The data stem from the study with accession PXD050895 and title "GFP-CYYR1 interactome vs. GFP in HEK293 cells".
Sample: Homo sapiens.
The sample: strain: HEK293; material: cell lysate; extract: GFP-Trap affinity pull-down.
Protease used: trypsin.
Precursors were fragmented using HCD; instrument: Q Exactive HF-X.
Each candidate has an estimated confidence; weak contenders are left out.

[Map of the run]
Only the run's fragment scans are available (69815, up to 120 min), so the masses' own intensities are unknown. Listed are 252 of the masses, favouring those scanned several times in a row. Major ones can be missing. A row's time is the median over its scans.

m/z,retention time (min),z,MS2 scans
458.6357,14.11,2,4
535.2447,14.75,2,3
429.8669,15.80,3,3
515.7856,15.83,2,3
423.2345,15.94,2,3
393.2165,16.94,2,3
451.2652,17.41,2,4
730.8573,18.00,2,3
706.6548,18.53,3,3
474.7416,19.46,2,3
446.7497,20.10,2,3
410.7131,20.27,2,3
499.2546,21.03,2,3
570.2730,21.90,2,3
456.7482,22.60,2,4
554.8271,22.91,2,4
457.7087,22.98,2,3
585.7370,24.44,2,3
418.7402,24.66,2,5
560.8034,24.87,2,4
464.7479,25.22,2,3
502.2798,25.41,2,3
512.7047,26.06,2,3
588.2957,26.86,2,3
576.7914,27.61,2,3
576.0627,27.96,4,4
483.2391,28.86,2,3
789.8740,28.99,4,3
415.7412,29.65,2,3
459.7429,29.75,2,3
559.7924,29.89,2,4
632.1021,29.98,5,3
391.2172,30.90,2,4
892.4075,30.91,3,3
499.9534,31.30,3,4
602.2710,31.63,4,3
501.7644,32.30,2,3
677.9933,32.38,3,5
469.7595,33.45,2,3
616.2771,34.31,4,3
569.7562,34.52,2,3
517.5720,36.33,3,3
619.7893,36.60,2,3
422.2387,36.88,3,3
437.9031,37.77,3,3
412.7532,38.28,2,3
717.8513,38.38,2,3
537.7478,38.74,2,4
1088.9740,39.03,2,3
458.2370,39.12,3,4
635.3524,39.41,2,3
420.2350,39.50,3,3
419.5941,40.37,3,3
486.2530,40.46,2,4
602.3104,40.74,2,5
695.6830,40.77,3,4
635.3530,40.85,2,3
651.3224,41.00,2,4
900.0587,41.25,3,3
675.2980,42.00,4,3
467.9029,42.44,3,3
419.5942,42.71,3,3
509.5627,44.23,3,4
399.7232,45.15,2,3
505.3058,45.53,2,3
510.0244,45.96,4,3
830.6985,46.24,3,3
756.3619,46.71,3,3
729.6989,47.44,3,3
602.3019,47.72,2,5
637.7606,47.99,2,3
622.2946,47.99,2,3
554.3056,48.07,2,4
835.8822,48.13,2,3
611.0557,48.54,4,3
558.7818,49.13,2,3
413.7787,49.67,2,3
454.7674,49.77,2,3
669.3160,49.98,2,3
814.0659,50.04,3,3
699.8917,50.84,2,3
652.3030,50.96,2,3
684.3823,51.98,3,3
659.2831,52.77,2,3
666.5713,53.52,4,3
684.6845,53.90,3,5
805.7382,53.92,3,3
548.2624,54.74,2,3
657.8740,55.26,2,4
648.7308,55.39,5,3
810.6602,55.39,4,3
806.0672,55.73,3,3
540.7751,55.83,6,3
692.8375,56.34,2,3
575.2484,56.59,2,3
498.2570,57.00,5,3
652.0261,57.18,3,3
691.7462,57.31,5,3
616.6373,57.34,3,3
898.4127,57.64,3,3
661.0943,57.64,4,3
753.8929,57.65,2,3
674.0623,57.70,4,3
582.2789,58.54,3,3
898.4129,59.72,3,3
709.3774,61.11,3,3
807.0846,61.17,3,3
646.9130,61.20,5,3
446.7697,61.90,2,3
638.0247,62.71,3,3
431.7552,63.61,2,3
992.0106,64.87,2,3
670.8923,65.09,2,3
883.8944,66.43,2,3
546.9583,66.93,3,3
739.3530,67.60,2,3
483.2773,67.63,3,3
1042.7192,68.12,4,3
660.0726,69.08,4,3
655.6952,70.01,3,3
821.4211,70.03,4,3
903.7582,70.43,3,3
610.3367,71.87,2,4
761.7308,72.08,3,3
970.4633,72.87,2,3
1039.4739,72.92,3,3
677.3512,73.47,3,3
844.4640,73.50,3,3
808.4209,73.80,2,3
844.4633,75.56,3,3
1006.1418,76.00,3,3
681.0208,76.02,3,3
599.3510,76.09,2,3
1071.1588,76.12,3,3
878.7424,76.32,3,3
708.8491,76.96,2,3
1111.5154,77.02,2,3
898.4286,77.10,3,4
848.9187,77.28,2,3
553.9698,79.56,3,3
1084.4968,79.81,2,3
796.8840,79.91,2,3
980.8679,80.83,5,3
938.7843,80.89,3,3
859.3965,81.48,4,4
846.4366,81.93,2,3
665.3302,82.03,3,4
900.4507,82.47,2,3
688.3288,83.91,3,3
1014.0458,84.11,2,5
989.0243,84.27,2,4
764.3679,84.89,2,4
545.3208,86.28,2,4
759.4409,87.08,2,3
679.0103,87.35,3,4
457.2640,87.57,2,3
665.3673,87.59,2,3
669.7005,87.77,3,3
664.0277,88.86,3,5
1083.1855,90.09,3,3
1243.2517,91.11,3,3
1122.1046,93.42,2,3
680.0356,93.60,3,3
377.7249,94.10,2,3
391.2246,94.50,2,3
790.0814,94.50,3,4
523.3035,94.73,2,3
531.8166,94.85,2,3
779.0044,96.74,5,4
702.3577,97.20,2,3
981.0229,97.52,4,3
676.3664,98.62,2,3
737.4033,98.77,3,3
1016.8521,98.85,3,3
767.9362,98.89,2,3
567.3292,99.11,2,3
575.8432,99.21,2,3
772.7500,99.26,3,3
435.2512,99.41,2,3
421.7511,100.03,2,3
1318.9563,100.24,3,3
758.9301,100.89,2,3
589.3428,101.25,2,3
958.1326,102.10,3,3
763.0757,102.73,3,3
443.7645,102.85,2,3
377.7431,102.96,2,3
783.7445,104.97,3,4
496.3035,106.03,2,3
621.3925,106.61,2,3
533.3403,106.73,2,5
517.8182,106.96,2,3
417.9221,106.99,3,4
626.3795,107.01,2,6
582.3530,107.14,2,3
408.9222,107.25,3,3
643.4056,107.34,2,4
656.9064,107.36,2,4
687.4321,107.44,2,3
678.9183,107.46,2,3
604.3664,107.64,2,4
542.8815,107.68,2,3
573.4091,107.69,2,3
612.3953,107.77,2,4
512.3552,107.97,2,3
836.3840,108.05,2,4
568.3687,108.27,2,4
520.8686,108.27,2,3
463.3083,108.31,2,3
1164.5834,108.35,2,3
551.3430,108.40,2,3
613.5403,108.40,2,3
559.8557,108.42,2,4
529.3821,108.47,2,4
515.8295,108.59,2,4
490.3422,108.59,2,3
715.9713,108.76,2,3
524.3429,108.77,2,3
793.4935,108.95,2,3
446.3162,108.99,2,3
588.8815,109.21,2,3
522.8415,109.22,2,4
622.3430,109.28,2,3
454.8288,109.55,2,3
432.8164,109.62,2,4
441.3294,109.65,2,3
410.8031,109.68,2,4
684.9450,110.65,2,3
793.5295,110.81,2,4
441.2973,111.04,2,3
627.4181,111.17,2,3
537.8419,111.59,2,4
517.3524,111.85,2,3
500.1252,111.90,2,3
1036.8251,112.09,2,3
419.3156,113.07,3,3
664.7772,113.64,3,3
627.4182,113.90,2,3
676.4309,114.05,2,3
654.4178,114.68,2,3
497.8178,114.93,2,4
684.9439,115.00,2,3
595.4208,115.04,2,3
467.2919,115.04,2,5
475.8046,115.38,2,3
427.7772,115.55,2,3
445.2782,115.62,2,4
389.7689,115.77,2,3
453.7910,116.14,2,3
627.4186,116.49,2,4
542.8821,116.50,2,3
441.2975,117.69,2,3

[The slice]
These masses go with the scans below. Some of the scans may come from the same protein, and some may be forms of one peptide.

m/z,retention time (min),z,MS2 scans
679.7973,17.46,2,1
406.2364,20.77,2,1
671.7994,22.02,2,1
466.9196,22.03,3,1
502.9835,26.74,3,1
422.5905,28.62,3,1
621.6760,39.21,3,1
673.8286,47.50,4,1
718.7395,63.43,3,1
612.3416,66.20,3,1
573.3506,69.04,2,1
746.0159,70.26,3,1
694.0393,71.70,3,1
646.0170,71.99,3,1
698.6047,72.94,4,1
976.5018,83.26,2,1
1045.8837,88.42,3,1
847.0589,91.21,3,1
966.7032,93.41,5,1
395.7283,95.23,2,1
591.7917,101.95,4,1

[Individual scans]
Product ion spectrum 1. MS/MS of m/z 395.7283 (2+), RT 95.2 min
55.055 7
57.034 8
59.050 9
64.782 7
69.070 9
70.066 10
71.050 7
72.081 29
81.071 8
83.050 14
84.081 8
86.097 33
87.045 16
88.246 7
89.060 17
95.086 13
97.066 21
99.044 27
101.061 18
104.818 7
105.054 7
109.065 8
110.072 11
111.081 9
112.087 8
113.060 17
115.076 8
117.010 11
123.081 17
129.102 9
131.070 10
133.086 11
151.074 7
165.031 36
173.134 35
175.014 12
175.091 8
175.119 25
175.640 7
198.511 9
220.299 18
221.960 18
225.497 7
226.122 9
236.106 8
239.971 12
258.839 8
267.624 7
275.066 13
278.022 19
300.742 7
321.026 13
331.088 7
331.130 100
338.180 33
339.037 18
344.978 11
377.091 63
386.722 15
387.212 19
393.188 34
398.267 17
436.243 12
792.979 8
Proposed peptides: no reliable match

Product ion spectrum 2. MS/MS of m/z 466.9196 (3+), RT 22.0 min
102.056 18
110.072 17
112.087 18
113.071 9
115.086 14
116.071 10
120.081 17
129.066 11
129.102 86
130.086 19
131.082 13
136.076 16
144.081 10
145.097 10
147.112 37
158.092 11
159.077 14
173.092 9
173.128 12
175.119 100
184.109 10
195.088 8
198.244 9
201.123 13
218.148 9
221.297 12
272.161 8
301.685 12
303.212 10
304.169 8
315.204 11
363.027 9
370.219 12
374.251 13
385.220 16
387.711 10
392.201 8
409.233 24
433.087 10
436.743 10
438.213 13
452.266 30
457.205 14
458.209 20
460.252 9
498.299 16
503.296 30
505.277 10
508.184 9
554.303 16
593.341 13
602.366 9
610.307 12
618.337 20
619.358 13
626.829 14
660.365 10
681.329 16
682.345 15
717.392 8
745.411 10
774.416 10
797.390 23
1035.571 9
Proposed peptides:
1. NRVPSAGDVEKAR, 0.98
Ion assignments:
102.056 imm. E
112.087 imm. R-NH3
158.092 y1-NH3
175.119 y1
301.685 y5(2+)
304.169 b6-H2O(2+)
370.219 b3
374.251 y3
387.711 y7(2+)
503.296 y4
554.303 b5
602.366 y5
717.392 y6
774.416 y7
797.390 b8

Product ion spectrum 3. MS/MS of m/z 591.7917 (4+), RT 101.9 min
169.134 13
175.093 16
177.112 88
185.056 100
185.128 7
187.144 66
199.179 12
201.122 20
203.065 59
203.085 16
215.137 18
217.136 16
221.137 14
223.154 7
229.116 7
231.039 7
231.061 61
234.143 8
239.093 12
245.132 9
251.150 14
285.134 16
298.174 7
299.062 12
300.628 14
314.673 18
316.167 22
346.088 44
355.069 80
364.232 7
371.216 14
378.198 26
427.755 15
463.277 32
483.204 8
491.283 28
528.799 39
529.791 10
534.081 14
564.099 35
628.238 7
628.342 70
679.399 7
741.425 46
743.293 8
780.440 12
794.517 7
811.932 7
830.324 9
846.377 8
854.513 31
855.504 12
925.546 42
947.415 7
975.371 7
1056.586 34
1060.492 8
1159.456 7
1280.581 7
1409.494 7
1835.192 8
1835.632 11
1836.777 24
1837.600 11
Proposed peptides:
1. DDDLFHSYTTIMALIHLGSSK, 0.99
Ion assignments:
185.128 int(AL)
187.144 int(TI-CO)
201.122 int(DL-CO)
203.065 a2
203.085 int(MA)
215.137 int(TI)
217.136 int(IM-CO)
223.154 int(IH-CO)
229.116 int(DL)
231.061 b2
234.143 y2
245.132 int(IM)
251.150 int(IH)
285.134 int(FH)
314.673 y6(2+)
316.167 int(IMA)
346.088 b3
364.232 int(LIH)
371.216 y7(2+)
378.198 y4
427.755 y8(2+)
463.277 y9(2+)
491.283 y5
528.799 y10(2+)
628.342 y6
741.425 y7
743.293 b6
830.324 b7
854.513 y8
925.546 y9
1056.586 y10

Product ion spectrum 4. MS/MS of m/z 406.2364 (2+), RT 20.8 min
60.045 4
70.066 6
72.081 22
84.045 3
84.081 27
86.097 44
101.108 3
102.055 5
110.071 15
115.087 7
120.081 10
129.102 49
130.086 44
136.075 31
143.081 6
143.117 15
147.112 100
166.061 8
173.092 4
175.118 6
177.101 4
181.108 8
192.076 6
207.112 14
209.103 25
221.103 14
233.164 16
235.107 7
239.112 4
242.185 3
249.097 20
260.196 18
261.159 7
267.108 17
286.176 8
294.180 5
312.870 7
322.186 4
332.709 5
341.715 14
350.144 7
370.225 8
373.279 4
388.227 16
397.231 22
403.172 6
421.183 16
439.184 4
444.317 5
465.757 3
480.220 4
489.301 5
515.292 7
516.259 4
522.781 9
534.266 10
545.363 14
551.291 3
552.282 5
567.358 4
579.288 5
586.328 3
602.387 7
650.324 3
Proposed peptides:
1. EHTALLK, 0.99
Ion assignments:
84.045 imm. E-H2O
84.081 imm. K-NH3
86.097 imm. L/I
101.108 imm. K
102.055 a1
110.071 imm. H
129.102 y1-H2O
130.086 y1-NH3
147.112 y1
173.092 int(TA)
239.112 a2
242.185 y2-H2O
249.097 b2-H2O
260.196 y2
267.108 b2
286.176 int(TAL)
332.709 y6-H2O(2+)
341.715 y6(2+)
350.144 b3-H2O
373.279 y3
397.231 parent-H2O(2+)
421.183 b4-H2O
444.317 y4
534.266 b5-H2O
545.363 y5
Another precursor seems to contribute: AHLGTALK, charge 2, m/z 405.74; its peaks: b2 209.103, b3 322.186, y5 489.301, b6 551.291, y6 602.387

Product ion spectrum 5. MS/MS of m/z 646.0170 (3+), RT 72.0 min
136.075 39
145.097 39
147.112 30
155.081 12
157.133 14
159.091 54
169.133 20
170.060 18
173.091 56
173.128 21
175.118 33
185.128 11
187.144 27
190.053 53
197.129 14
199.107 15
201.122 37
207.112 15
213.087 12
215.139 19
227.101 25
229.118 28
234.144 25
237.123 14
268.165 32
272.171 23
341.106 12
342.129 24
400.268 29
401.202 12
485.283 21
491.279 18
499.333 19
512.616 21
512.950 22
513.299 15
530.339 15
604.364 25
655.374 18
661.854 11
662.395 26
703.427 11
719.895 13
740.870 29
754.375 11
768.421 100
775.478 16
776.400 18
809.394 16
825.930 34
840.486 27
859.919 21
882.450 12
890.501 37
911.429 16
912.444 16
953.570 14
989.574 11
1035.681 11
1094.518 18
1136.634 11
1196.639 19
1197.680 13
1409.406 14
Proposed peptides:
1. ATIDPELNEIHVLSGLSK, 0.99
Ion assignments:
145.097 a2
147.112 y1
155.081 b2-H2O
173.091 b2
234.144 y2
268.165 b3-H2O
342.129 int(DPE)
401.202 b4
491.279 y5
604.364 y6
655.374 y12(2+)
703.427 y7
719.895 y13(2+)
768.421 y14(2+)
825.930 y15(2+)
840.486 y8
953.570 y9

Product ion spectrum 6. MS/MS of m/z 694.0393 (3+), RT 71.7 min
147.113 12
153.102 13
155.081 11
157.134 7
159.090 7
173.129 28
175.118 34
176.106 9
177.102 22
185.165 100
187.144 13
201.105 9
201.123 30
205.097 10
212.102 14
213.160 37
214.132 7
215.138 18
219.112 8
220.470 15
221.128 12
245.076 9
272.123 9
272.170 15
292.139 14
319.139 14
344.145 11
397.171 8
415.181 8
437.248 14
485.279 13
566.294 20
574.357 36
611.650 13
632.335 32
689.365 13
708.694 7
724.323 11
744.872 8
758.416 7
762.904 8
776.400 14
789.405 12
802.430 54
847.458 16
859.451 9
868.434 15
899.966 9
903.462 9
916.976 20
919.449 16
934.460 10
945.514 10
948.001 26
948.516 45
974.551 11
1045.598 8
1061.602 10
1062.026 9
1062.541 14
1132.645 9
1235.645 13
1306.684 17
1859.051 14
Proposed peptides:
1. VIEDVAFACALTSSVPTTKK, 0.90
Ion assignments:
147.113 y1
185.165 a2
213.160 b2
415.181 int(EDVA)
574.357 y5
762.904 y15(2+)
934.460 y18(2+)
948.516 y9
1061.602 y10
1132.645 y11
1235.645 y12
1306.684 y13

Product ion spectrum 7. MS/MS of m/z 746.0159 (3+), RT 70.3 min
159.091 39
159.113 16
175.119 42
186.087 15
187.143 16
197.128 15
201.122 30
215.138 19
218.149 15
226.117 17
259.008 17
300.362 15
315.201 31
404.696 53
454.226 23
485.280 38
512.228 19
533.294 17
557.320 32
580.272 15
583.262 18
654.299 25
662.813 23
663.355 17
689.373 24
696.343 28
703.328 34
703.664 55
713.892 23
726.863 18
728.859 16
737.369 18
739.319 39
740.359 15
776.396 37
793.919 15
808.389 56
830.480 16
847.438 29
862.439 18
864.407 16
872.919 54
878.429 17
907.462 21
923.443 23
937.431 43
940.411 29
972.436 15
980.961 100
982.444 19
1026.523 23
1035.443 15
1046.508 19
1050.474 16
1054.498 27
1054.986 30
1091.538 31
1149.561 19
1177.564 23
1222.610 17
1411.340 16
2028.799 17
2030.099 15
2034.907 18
Proposed peptides:
1. GAFSEEYKRLDEDLAAYCR, 0.99
Ion assignments:
175.119 y1
512.228 y4
583.262 y5
654.299 y11-NH3(2+)
662.813 y11(2+)
696.343 y6
703.328 y17(3+)
703.664 y17(3+) M+1
726.863 y12(2+)
808.389 y13(2+)
864.407 y14-NH3(2+)
872.919 y14(2+)
937.431 y15(2+)
940.411 y8
972.436 y16-NH3(2+)
980.961 y16(2+)
1050.474 b9-H2O
1054.498 y17(2+)

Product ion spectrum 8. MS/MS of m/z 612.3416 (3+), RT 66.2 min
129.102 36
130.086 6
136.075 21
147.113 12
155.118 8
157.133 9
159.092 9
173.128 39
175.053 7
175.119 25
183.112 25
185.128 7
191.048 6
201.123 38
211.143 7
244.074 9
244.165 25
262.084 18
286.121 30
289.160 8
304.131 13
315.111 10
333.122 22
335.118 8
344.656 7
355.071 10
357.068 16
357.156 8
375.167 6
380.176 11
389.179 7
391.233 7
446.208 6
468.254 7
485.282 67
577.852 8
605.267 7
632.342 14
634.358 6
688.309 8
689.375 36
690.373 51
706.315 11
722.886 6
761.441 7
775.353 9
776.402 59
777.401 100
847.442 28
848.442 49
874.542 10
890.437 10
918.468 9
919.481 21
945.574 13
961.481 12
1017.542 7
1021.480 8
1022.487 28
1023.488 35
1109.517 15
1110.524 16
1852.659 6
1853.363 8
Proposed peptides:
1. RTSMETALALEKLFPK, 0.90
Ion assignments:
129.102 y1-H2O
130.086 y1-NH3
147.113 y1
244.165 y2
344.656 b6-H2O(2+)
380.176 b7-H2O(2+)
389.179 b7(2+)
391.233 y3
605.267 b5
688.309 b6-H2O
706.315 b6
722.886 b13(2+)
761.441 y6
874.542 y7
890.437 b8
945.574 y8
961.481 b9

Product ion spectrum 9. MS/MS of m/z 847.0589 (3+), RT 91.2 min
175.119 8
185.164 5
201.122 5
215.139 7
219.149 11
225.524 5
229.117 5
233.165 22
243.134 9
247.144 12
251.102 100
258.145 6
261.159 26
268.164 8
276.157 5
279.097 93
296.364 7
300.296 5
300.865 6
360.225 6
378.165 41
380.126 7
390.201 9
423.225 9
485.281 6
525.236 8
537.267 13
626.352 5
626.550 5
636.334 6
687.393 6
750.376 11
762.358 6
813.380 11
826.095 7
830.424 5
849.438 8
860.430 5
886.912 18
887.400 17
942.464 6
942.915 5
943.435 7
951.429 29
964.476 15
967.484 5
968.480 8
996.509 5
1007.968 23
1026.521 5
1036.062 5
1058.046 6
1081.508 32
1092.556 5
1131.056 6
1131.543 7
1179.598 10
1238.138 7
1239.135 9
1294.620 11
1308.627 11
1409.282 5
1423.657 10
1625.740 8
Proposed peptides:
1. DYVFIEFCVEDSKDVNVNFEK, 0.99
Ion assignments:
201.122 int(VE-CO)
215.139 int(IE-CO)
219.149 int(VF-CO)
229.117 int(VE)
233.165 int(FI-CO)
243.134 int(IE)
247.144 int(VF)
251.102 a2
258.145 y2-H2O
261.159 int(FI)
276.157 y2
279.097 b2
360.225 int(VFI)
378.165 b3
380.126 int(EFC)
390.201 int(FIE)
423.225 y3
525.236 b4
537.267 y4
636.334 y5
750.376 y6
813.380 y14(2+)
849.438 y7
886.912 y15(2+)
942.915 y16-NH3(2+)
943.435 b16-H2O(2+)
951.429 y16(2+)
964.476 y8
1007.968 y17(2+)
1081.508 y18(2+)
1092.556 y9
1131.056 y19(2+)
1179.598 y10
1294.620 y11
1423.657 y12
1625.740 y14

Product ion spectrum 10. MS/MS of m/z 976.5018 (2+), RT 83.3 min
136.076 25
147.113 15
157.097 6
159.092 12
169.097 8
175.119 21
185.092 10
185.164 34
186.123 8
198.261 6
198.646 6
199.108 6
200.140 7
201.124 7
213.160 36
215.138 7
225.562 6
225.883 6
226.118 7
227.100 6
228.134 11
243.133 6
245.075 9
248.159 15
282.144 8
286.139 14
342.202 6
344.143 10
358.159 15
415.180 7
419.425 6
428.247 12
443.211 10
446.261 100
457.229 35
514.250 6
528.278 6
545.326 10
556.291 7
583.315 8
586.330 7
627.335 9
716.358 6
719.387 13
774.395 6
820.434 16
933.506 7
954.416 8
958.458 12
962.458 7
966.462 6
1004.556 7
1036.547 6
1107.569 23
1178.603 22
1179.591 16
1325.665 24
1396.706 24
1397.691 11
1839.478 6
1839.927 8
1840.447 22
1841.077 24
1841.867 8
Compared with scan 6, this peptide measures about 128.11 Da lighter. Recurring here: that scan's b2 and y1. Shifted by that mass: that scan's y5 to 446.261 (y4 here), y11 to 1004.556 (y10 here), y13 to 1178.603 (y12 here).
Proposed peptides:
1. VIEDVAFACALTSSVPTTK, 0.99
Ion assignments:
147.113 y1
185.164 a2
199.108 int(PT)
213.160 b2
215.138 int(LT)
243.133 int(IE)
245.075 int(ED)
248.159 y2
286.139 int(DVA)
342.202 b3
344.143 int(EDV)
358.159 int(IED)
415.180 int(EDVA)
428.247 y4-H2O
446.261 y4
457.229 b4
545.326 y5
556.291 b5
627.335 b6
719.387 y7
774.395 b7
820.434 y8
1004.556 y10
1107.569 y11
1178.603 y12
1325.665 y13
1396.706 y14

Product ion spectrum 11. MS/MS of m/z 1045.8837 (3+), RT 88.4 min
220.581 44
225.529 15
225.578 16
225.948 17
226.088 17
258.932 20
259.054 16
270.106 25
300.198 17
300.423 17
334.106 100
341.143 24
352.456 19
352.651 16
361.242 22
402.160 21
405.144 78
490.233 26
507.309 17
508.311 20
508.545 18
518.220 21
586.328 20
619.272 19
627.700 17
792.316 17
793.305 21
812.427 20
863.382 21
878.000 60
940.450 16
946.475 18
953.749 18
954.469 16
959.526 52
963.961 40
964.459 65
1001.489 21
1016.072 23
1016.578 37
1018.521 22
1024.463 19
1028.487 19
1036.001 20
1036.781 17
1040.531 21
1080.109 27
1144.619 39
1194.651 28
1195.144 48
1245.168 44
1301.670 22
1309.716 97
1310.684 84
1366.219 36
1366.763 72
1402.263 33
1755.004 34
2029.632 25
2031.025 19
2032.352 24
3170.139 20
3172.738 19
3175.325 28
Proposed peptides:
1. M(ox)GEAIETTQQLYPSLLERNPNLLFTLK, 0.90
Ion assignments:
270.106 b3-CH4SO
334.106 b3
341.143 b4-CH4SO
361.242 y3
405.144 b4
490.233 a5
508.311 y4
518.220 b5
878.000 y15(2+)
959.526 y16(2+)
1016.072 y17(2+)
1016.578 y17(2+) M+1
1080.109 y18(2+)
1194.651 y20(2+)
1195.144 y20(2+) M+1
1245.168 y21(2+)
1309.716 y22(2+)
1366.219 y23(2+)
1755.004 y15

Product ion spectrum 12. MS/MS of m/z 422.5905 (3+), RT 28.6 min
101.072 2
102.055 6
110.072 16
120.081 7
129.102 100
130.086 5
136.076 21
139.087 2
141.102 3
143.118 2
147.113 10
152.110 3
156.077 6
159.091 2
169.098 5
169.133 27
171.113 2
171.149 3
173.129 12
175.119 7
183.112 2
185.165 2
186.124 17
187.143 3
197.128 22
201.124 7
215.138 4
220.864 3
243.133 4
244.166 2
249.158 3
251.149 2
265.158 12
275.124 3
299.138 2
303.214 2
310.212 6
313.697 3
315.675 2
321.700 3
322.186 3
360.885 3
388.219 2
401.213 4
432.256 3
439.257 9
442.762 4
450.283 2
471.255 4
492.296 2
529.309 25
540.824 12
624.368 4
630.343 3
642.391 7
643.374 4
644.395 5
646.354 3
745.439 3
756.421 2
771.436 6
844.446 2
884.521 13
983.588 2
Proposed peptides:
1. GKPVLELPERK, 0.99
Ion assignments:
102.055 imm. E
129.102 y1-H2O
130.086 y1-NH3
147.113 y1
152.110 y2(2+)
169.098 b2-NH3
183.112 b4-NH3(2+)
186.124 b2
265.158 y4(2+)
303.214 y2
310.212 int(PVL)
321.700 y5(2+)
360.885 y9(3+)
432.256 y3
439.257 int(PVLE)
442.762 y7(2+)
492.296 y8(2+)
529.309 y4
540.824 y9(2+)
624.368 b6
642.391 y5
771.436 y6
884.521 y7
983.588 y8

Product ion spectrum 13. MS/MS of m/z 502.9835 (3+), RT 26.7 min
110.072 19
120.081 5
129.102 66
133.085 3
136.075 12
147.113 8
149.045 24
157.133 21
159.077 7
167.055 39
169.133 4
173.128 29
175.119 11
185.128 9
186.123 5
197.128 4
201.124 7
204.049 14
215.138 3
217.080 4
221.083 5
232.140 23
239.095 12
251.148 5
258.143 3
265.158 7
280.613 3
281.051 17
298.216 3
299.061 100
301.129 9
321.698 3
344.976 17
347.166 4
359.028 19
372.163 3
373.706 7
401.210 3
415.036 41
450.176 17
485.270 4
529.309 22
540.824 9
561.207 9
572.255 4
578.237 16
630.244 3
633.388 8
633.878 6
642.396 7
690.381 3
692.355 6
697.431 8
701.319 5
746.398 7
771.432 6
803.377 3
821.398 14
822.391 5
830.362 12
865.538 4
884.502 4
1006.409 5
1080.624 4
Relative to scan 12, the neutral mass is about 241.18 Da heavier. Recurring here: scan 12's y1, y4, y4(2+), y5, y5(2+), y6 and y9(2+). Shifted by that mass: scan 12's b6 to 865.538 (b8 here).
Proposed peptides:
1. IKGKPVLELPERK, 0.90
Ion assignments:
129.102 y1-H2O
147.113 y1
265.158 y4(2+)
321.698 y5(2+)
529.309 y4
540.824 y9(2+)
633.388 y11(2+)
642.396 y5
697.431 y12(2+)
771.432 y6
865.538 b8
1080.624 y9
Another precursor seems to contribute: TVYHAEEVQCDGR, charge 3, m/z 502.89; its peaks: y1 175.119, b2 201.124, y2 232.140, y3 347.166, y4 450.176, y5 578.237, b7 830.362

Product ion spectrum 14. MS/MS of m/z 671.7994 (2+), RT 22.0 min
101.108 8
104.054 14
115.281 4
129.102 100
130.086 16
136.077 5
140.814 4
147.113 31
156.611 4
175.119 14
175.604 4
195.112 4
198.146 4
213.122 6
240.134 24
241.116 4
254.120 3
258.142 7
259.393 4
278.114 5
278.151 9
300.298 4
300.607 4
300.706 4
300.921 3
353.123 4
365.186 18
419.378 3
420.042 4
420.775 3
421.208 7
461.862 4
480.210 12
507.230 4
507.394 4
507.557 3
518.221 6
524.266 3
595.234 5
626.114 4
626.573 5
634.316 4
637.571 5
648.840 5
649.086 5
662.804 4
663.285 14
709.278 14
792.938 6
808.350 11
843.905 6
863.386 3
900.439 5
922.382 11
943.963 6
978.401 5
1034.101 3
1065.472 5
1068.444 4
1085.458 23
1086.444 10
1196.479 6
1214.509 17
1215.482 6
Proposed peptides:
1. KEYNVNDDSMK, 0.99
Ion assignments:
101.108 a1
104.054 imm. M
129.102 y1-H2O
130.086 y1-NH3
136.077 imm. Y
147.113 y1
240.134 b2-H2O
241.116 b2-NH3
258.142 b2
278.114 int(YN)
278.151 y2
365.186 y3
421.208 b3
480.210 y4
518.221 b4-NH3
595.234 y5
634.316 b5
662.804 parent-H2O(2+)
663.285 parent-NH3(2+)
709.278 y6
808.350 y7
863.386 b7
922.382 y8
978.401 b8
1068.444 y9-NH3
1085.458 y9
1196.479 b10
1214.509 y10

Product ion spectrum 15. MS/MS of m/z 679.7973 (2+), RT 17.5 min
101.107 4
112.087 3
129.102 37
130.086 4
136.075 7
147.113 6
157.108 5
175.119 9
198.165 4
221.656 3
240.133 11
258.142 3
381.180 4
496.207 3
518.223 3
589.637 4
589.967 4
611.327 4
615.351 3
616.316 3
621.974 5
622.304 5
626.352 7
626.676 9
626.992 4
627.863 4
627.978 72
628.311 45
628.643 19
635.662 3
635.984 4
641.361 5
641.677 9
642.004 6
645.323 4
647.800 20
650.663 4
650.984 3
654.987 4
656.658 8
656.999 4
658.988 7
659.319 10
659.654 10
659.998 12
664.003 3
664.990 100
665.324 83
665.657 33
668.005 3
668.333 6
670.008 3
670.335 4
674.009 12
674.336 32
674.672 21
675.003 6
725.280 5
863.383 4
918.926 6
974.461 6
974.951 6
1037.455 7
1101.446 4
Against scan 14, this peptide measures about 16.00 Da heavier. The peaks in common include scan 14's b2, b7 and y1. Shifted by that mass: scan 14's y3 to 381.180, y4 to 496.207, y6 to 725.280, y9 to 1101.446.
Proposed peptides:
1. KEYNVNDDSM(ox)K, 0.90
Ion assignments:
101.107 a1
129.102 y1-H2O
130.086 y1-NH3
136.075 imm. Y
147.113 y1
240.133 b2-H2O
258.142 b2
381.180 y3
496.207 y4
518.223 b4-NH3
616.316 b5-H2O
647.800 parent-CH4SO(2+)
725.280 y6
863.383 b7
1037.455 y9-CH4SO
1101.446 y9

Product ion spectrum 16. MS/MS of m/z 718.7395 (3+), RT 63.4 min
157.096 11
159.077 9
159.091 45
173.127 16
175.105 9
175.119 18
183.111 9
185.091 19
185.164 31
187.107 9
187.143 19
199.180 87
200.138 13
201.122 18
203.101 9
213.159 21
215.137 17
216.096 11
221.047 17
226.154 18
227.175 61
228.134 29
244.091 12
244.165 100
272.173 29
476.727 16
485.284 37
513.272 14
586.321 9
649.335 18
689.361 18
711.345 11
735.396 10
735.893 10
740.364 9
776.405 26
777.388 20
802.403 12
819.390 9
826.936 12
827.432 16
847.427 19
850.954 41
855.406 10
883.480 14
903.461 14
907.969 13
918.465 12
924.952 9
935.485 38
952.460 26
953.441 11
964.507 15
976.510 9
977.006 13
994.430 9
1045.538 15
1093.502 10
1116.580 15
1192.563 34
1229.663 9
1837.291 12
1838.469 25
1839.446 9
Proposed peptides:
1. IIINPSSSLLASQDETKLPK, 0.90
Ion assignments:
199.180 a2
226.154 y2-H2O
227.175 b2
244.165 y2
850.954 y16(2+)
907.969 y17(2+)
964.507 y18(2+)
1045.538 y9
1116.580 y10
1229.663 y11

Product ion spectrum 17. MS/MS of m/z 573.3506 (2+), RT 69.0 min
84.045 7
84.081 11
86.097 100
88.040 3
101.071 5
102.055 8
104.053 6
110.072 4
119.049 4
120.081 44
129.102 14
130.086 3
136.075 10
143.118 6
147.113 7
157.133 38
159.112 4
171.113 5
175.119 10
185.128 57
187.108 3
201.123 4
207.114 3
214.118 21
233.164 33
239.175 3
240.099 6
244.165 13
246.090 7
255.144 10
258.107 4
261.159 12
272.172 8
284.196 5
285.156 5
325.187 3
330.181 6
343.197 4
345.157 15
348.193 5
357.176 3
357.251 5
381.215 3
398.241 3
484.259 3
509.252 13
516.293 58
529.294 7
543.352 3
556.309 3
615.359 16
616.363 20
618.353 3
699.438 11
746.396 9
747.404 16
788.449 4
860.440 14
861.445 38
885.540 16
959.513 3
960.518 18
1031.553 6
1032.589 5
Proposed peptides:
1. IFSVGVSVLPK, 0.99
Ion assignments:
84.081 imm. K-NH3
86.097 imm. L/I
120.081 imm. F
129.102 y1-H2O
130.086 y1-NH3
147.113 y1
233.164 a2
244.165 y2
261.159 b2
330.181 b3-H2O
343.197 int(SVGV)
348.193 b3
357.251 y3
543.352 y5
699.438 y7
885.540 y9

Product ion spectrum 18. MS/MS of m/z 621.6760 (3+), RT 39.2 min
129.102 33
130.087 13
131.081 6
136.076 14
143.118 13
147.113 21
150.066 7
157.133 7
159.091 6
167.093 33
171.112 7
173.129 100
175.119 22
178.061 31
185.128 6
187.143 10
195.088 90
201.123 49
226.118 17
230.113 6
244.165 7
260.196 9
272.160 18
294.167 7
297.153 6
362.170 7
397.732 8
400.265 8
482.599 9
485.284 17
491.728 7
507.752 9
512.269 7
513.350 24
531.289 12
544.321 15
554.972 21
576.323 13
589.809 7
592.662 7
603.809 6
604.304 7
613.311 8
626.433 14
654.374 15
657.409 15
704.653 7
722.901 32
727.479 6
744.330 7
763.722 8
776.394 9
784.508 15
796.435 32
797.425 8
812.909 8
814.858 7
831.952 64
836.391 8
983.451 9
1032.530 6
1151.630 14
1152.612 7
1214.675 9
Proposed peptides:
1. SLAFHRPPYHLLQQR, 0.99
Ion assignments:
136.076 imm. Y
157.133 int(LA-CO)
173.129 a2
175.119 y1
185.128 int(LA)
201.123 b2
244.165 a3
272.160 b3
294.167 int(HR)
397.732 y6(2+)
531.289 y12(3+)
544.321 y4
554.972 y13(3+)
576.323 y9(2+)
592.662 y14(3+)
603.809 b10(2+)
654.374 y10(2+)
657.409 y5
722.901 y11(2+)
796.435 y12(2+)
831.952 y13(2+)
1151.630 y9
Another precursor seems to contribute: GHPQADENLGHLGGASGTGTLLRPK, charge 4, m/z 621.57; its peaks: y1 147.113, b2 195.088, y3 400.265, y4 513.350, y5 626.433, y6 727.479, y7 784.508

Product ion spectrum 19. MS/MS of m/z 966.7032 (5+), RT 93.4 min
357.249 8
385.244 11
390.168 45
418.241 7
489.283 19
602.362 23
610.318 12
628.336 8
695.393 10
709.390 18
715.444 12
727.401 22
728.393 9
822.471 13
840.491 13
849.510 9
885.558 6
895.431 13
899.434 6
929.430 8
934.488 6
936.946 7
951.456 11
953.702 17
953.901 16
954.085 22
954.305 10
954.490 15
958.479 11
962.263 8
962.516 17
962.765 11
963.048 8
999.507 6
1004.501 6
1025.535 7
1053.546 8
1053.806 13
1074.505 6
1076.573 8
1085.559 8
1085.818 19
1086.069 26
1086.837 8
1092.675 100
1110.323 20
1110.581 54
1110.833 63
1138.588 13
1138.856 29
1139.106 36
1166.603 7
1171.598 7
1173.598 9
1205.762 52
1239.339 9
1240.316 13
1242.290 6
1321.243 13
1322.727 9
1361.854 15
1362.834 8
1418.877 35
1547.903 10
Proposed peptides: unknown

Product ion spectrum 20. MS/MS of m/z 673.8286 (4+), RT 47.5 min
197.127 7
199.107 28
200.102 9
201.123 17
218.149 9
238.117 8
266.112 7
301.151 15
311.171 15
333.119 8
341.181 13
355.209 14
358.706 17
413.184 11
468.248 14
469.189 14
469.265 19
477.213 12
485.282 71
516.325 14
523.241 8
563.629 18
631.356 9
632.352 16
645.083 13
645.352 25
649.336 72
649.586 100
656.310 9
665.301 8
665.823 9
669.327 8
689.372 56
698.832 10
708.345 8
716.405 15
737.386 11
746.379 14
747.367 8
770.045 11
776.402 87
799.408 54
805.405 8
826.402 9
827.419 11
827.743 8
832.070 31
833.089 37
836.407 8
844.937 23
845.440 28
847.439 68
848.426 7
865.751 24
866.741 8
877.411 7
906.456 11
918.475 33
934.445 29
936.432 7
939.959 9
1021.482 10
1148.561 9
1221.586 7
Proposed peptides:
1. PTWGARPAS(ph)PDRFAVSAEAENKVR, 0.45
2. PT(ph)WGARPASPDRFAVSAEAENKVR, 0.05
Too few site-determining ions to place the modification firmly.
Ion assignments (top candidate):
199.107 b2
358.706 y6(2+)
516.325 y4
563.629 y15(3+)
649.336 parent-H3PO4(4+)
649.586 parent-H3PO4(4+) M+1
669.327 parent-H2O(4+)
716.405 y6
770.045 y21(3+)
832.070 y22(3+)
844.937 y15(2+)
845.440 y7
865.751 y23(3+)
906.456 b9-H3PO4
939.959 b18-H3PO4(2+)

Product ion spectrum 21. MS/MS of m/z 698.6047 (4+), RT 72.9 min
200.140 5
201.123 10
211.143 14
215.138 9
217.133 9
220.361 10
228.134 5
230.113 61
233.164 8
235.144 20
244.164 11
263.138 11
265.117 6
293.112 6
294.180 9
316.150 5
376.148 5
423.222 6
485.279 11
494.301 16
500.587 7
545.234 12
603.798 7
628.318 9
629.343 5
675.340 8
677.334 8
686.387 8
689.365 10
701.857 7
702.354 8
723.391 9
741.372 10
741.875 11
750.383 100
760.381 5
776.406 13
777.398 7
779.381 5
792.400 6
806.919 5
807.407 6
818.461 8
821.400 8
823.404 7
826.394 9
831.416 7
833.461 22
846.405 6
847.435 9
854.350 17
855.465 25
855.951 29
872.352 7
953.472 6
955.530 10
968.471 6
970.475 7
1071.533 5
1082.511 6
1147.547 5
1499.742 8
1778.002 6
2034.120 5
Proposed peptides:
1. VYETYESPLPIPFGQDHGPLKEFK, 0.90
Ion assignments:
235.144 a2
263.138 b2
294.180 y2
423.222 y3
500.587 y13(3+)
545.234 int(PFGQD)
628.318 y11(2+)
701.857 y12(2+)
702.354 y12(2+) M+1
741.372 y13-H2O(2+)
741.875 y13-NH3(2+)
750.383 y13(2+)
806.919 y14(2+)
818.461 y7
854.350 b7-H2O
855.465 y15(2+)
872.352 b7
955.530 y8
1082.511 b9
1499.742 y13

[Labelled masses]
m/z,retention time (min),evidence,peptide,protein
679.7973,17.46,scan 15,KEYNVNDDSM(ox)K,HLTF
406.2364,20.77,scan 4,EHTALLK,RPL35A
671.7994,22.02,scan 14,KEYNVNDDSMK,HLTF
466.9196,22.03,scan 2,NRVPSAGDVEKAR,TOMM34
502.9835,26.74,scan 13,IKGKPVLELPERK,HLTF
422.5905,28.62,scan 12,GKPVLELPERK,HLTF
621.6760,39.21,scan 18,SLAFHRPPYHLLQQR,EDC4
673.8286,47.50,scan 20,PTWGARPAS(ph)PDRFAVSAEAENKVR (only a guess),"KHNYN, if the peptide is right"
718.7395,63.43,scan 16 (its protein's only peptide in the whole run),IIINPSSSLLASQDETKLPK,RNF216 (rests on one peptide)
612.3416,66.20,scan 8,RTSMETALALEKLFPK,FBXO22
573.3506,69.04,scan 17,IFSVGVSVLPK,KHNYN
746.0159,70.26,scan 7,GAFSEEYKRLDEDLAAYCR,CNP
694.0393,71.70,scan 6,VIEDVAFACALTSSVPTTKK,HLTF
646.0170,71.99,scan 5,ATIDPELNEIHVLSGLSK,MKLN1
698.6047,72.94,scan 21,VYETYESPLPIPFGQDHGPLKEFK,TSEN2
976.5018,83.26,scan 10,VIEDVAFACALTSSVPTTK,HLTF
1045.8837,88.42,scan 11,M(ox)GEAIETTQQLYPSLLERNPNLLFTLK,RANBP9
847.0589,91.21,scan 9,DYVFIEFCVEDSKDVNVNFEK,PTGES3
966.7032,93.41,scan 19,unassigned,-
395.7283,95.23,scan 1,unassigned,-
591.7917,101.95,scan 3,DDDLFHSYTTIMALIHLGSSK,FBXO22

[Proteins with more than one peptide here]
- Scans 3 and 8: 2 peptides of F-box only protein 22 (FBXO22, Q8NEZ5). These scans cover residues 126-141 and 383-403 of its 403 residues.
- Scans 6, 10, 12, 13, 14 and 15: 5 peptides of Helicase-like transcription factor (HLTF, Q14527). These scans cover residues 330-340, 434-453 and 650-662 of its 1009 residues.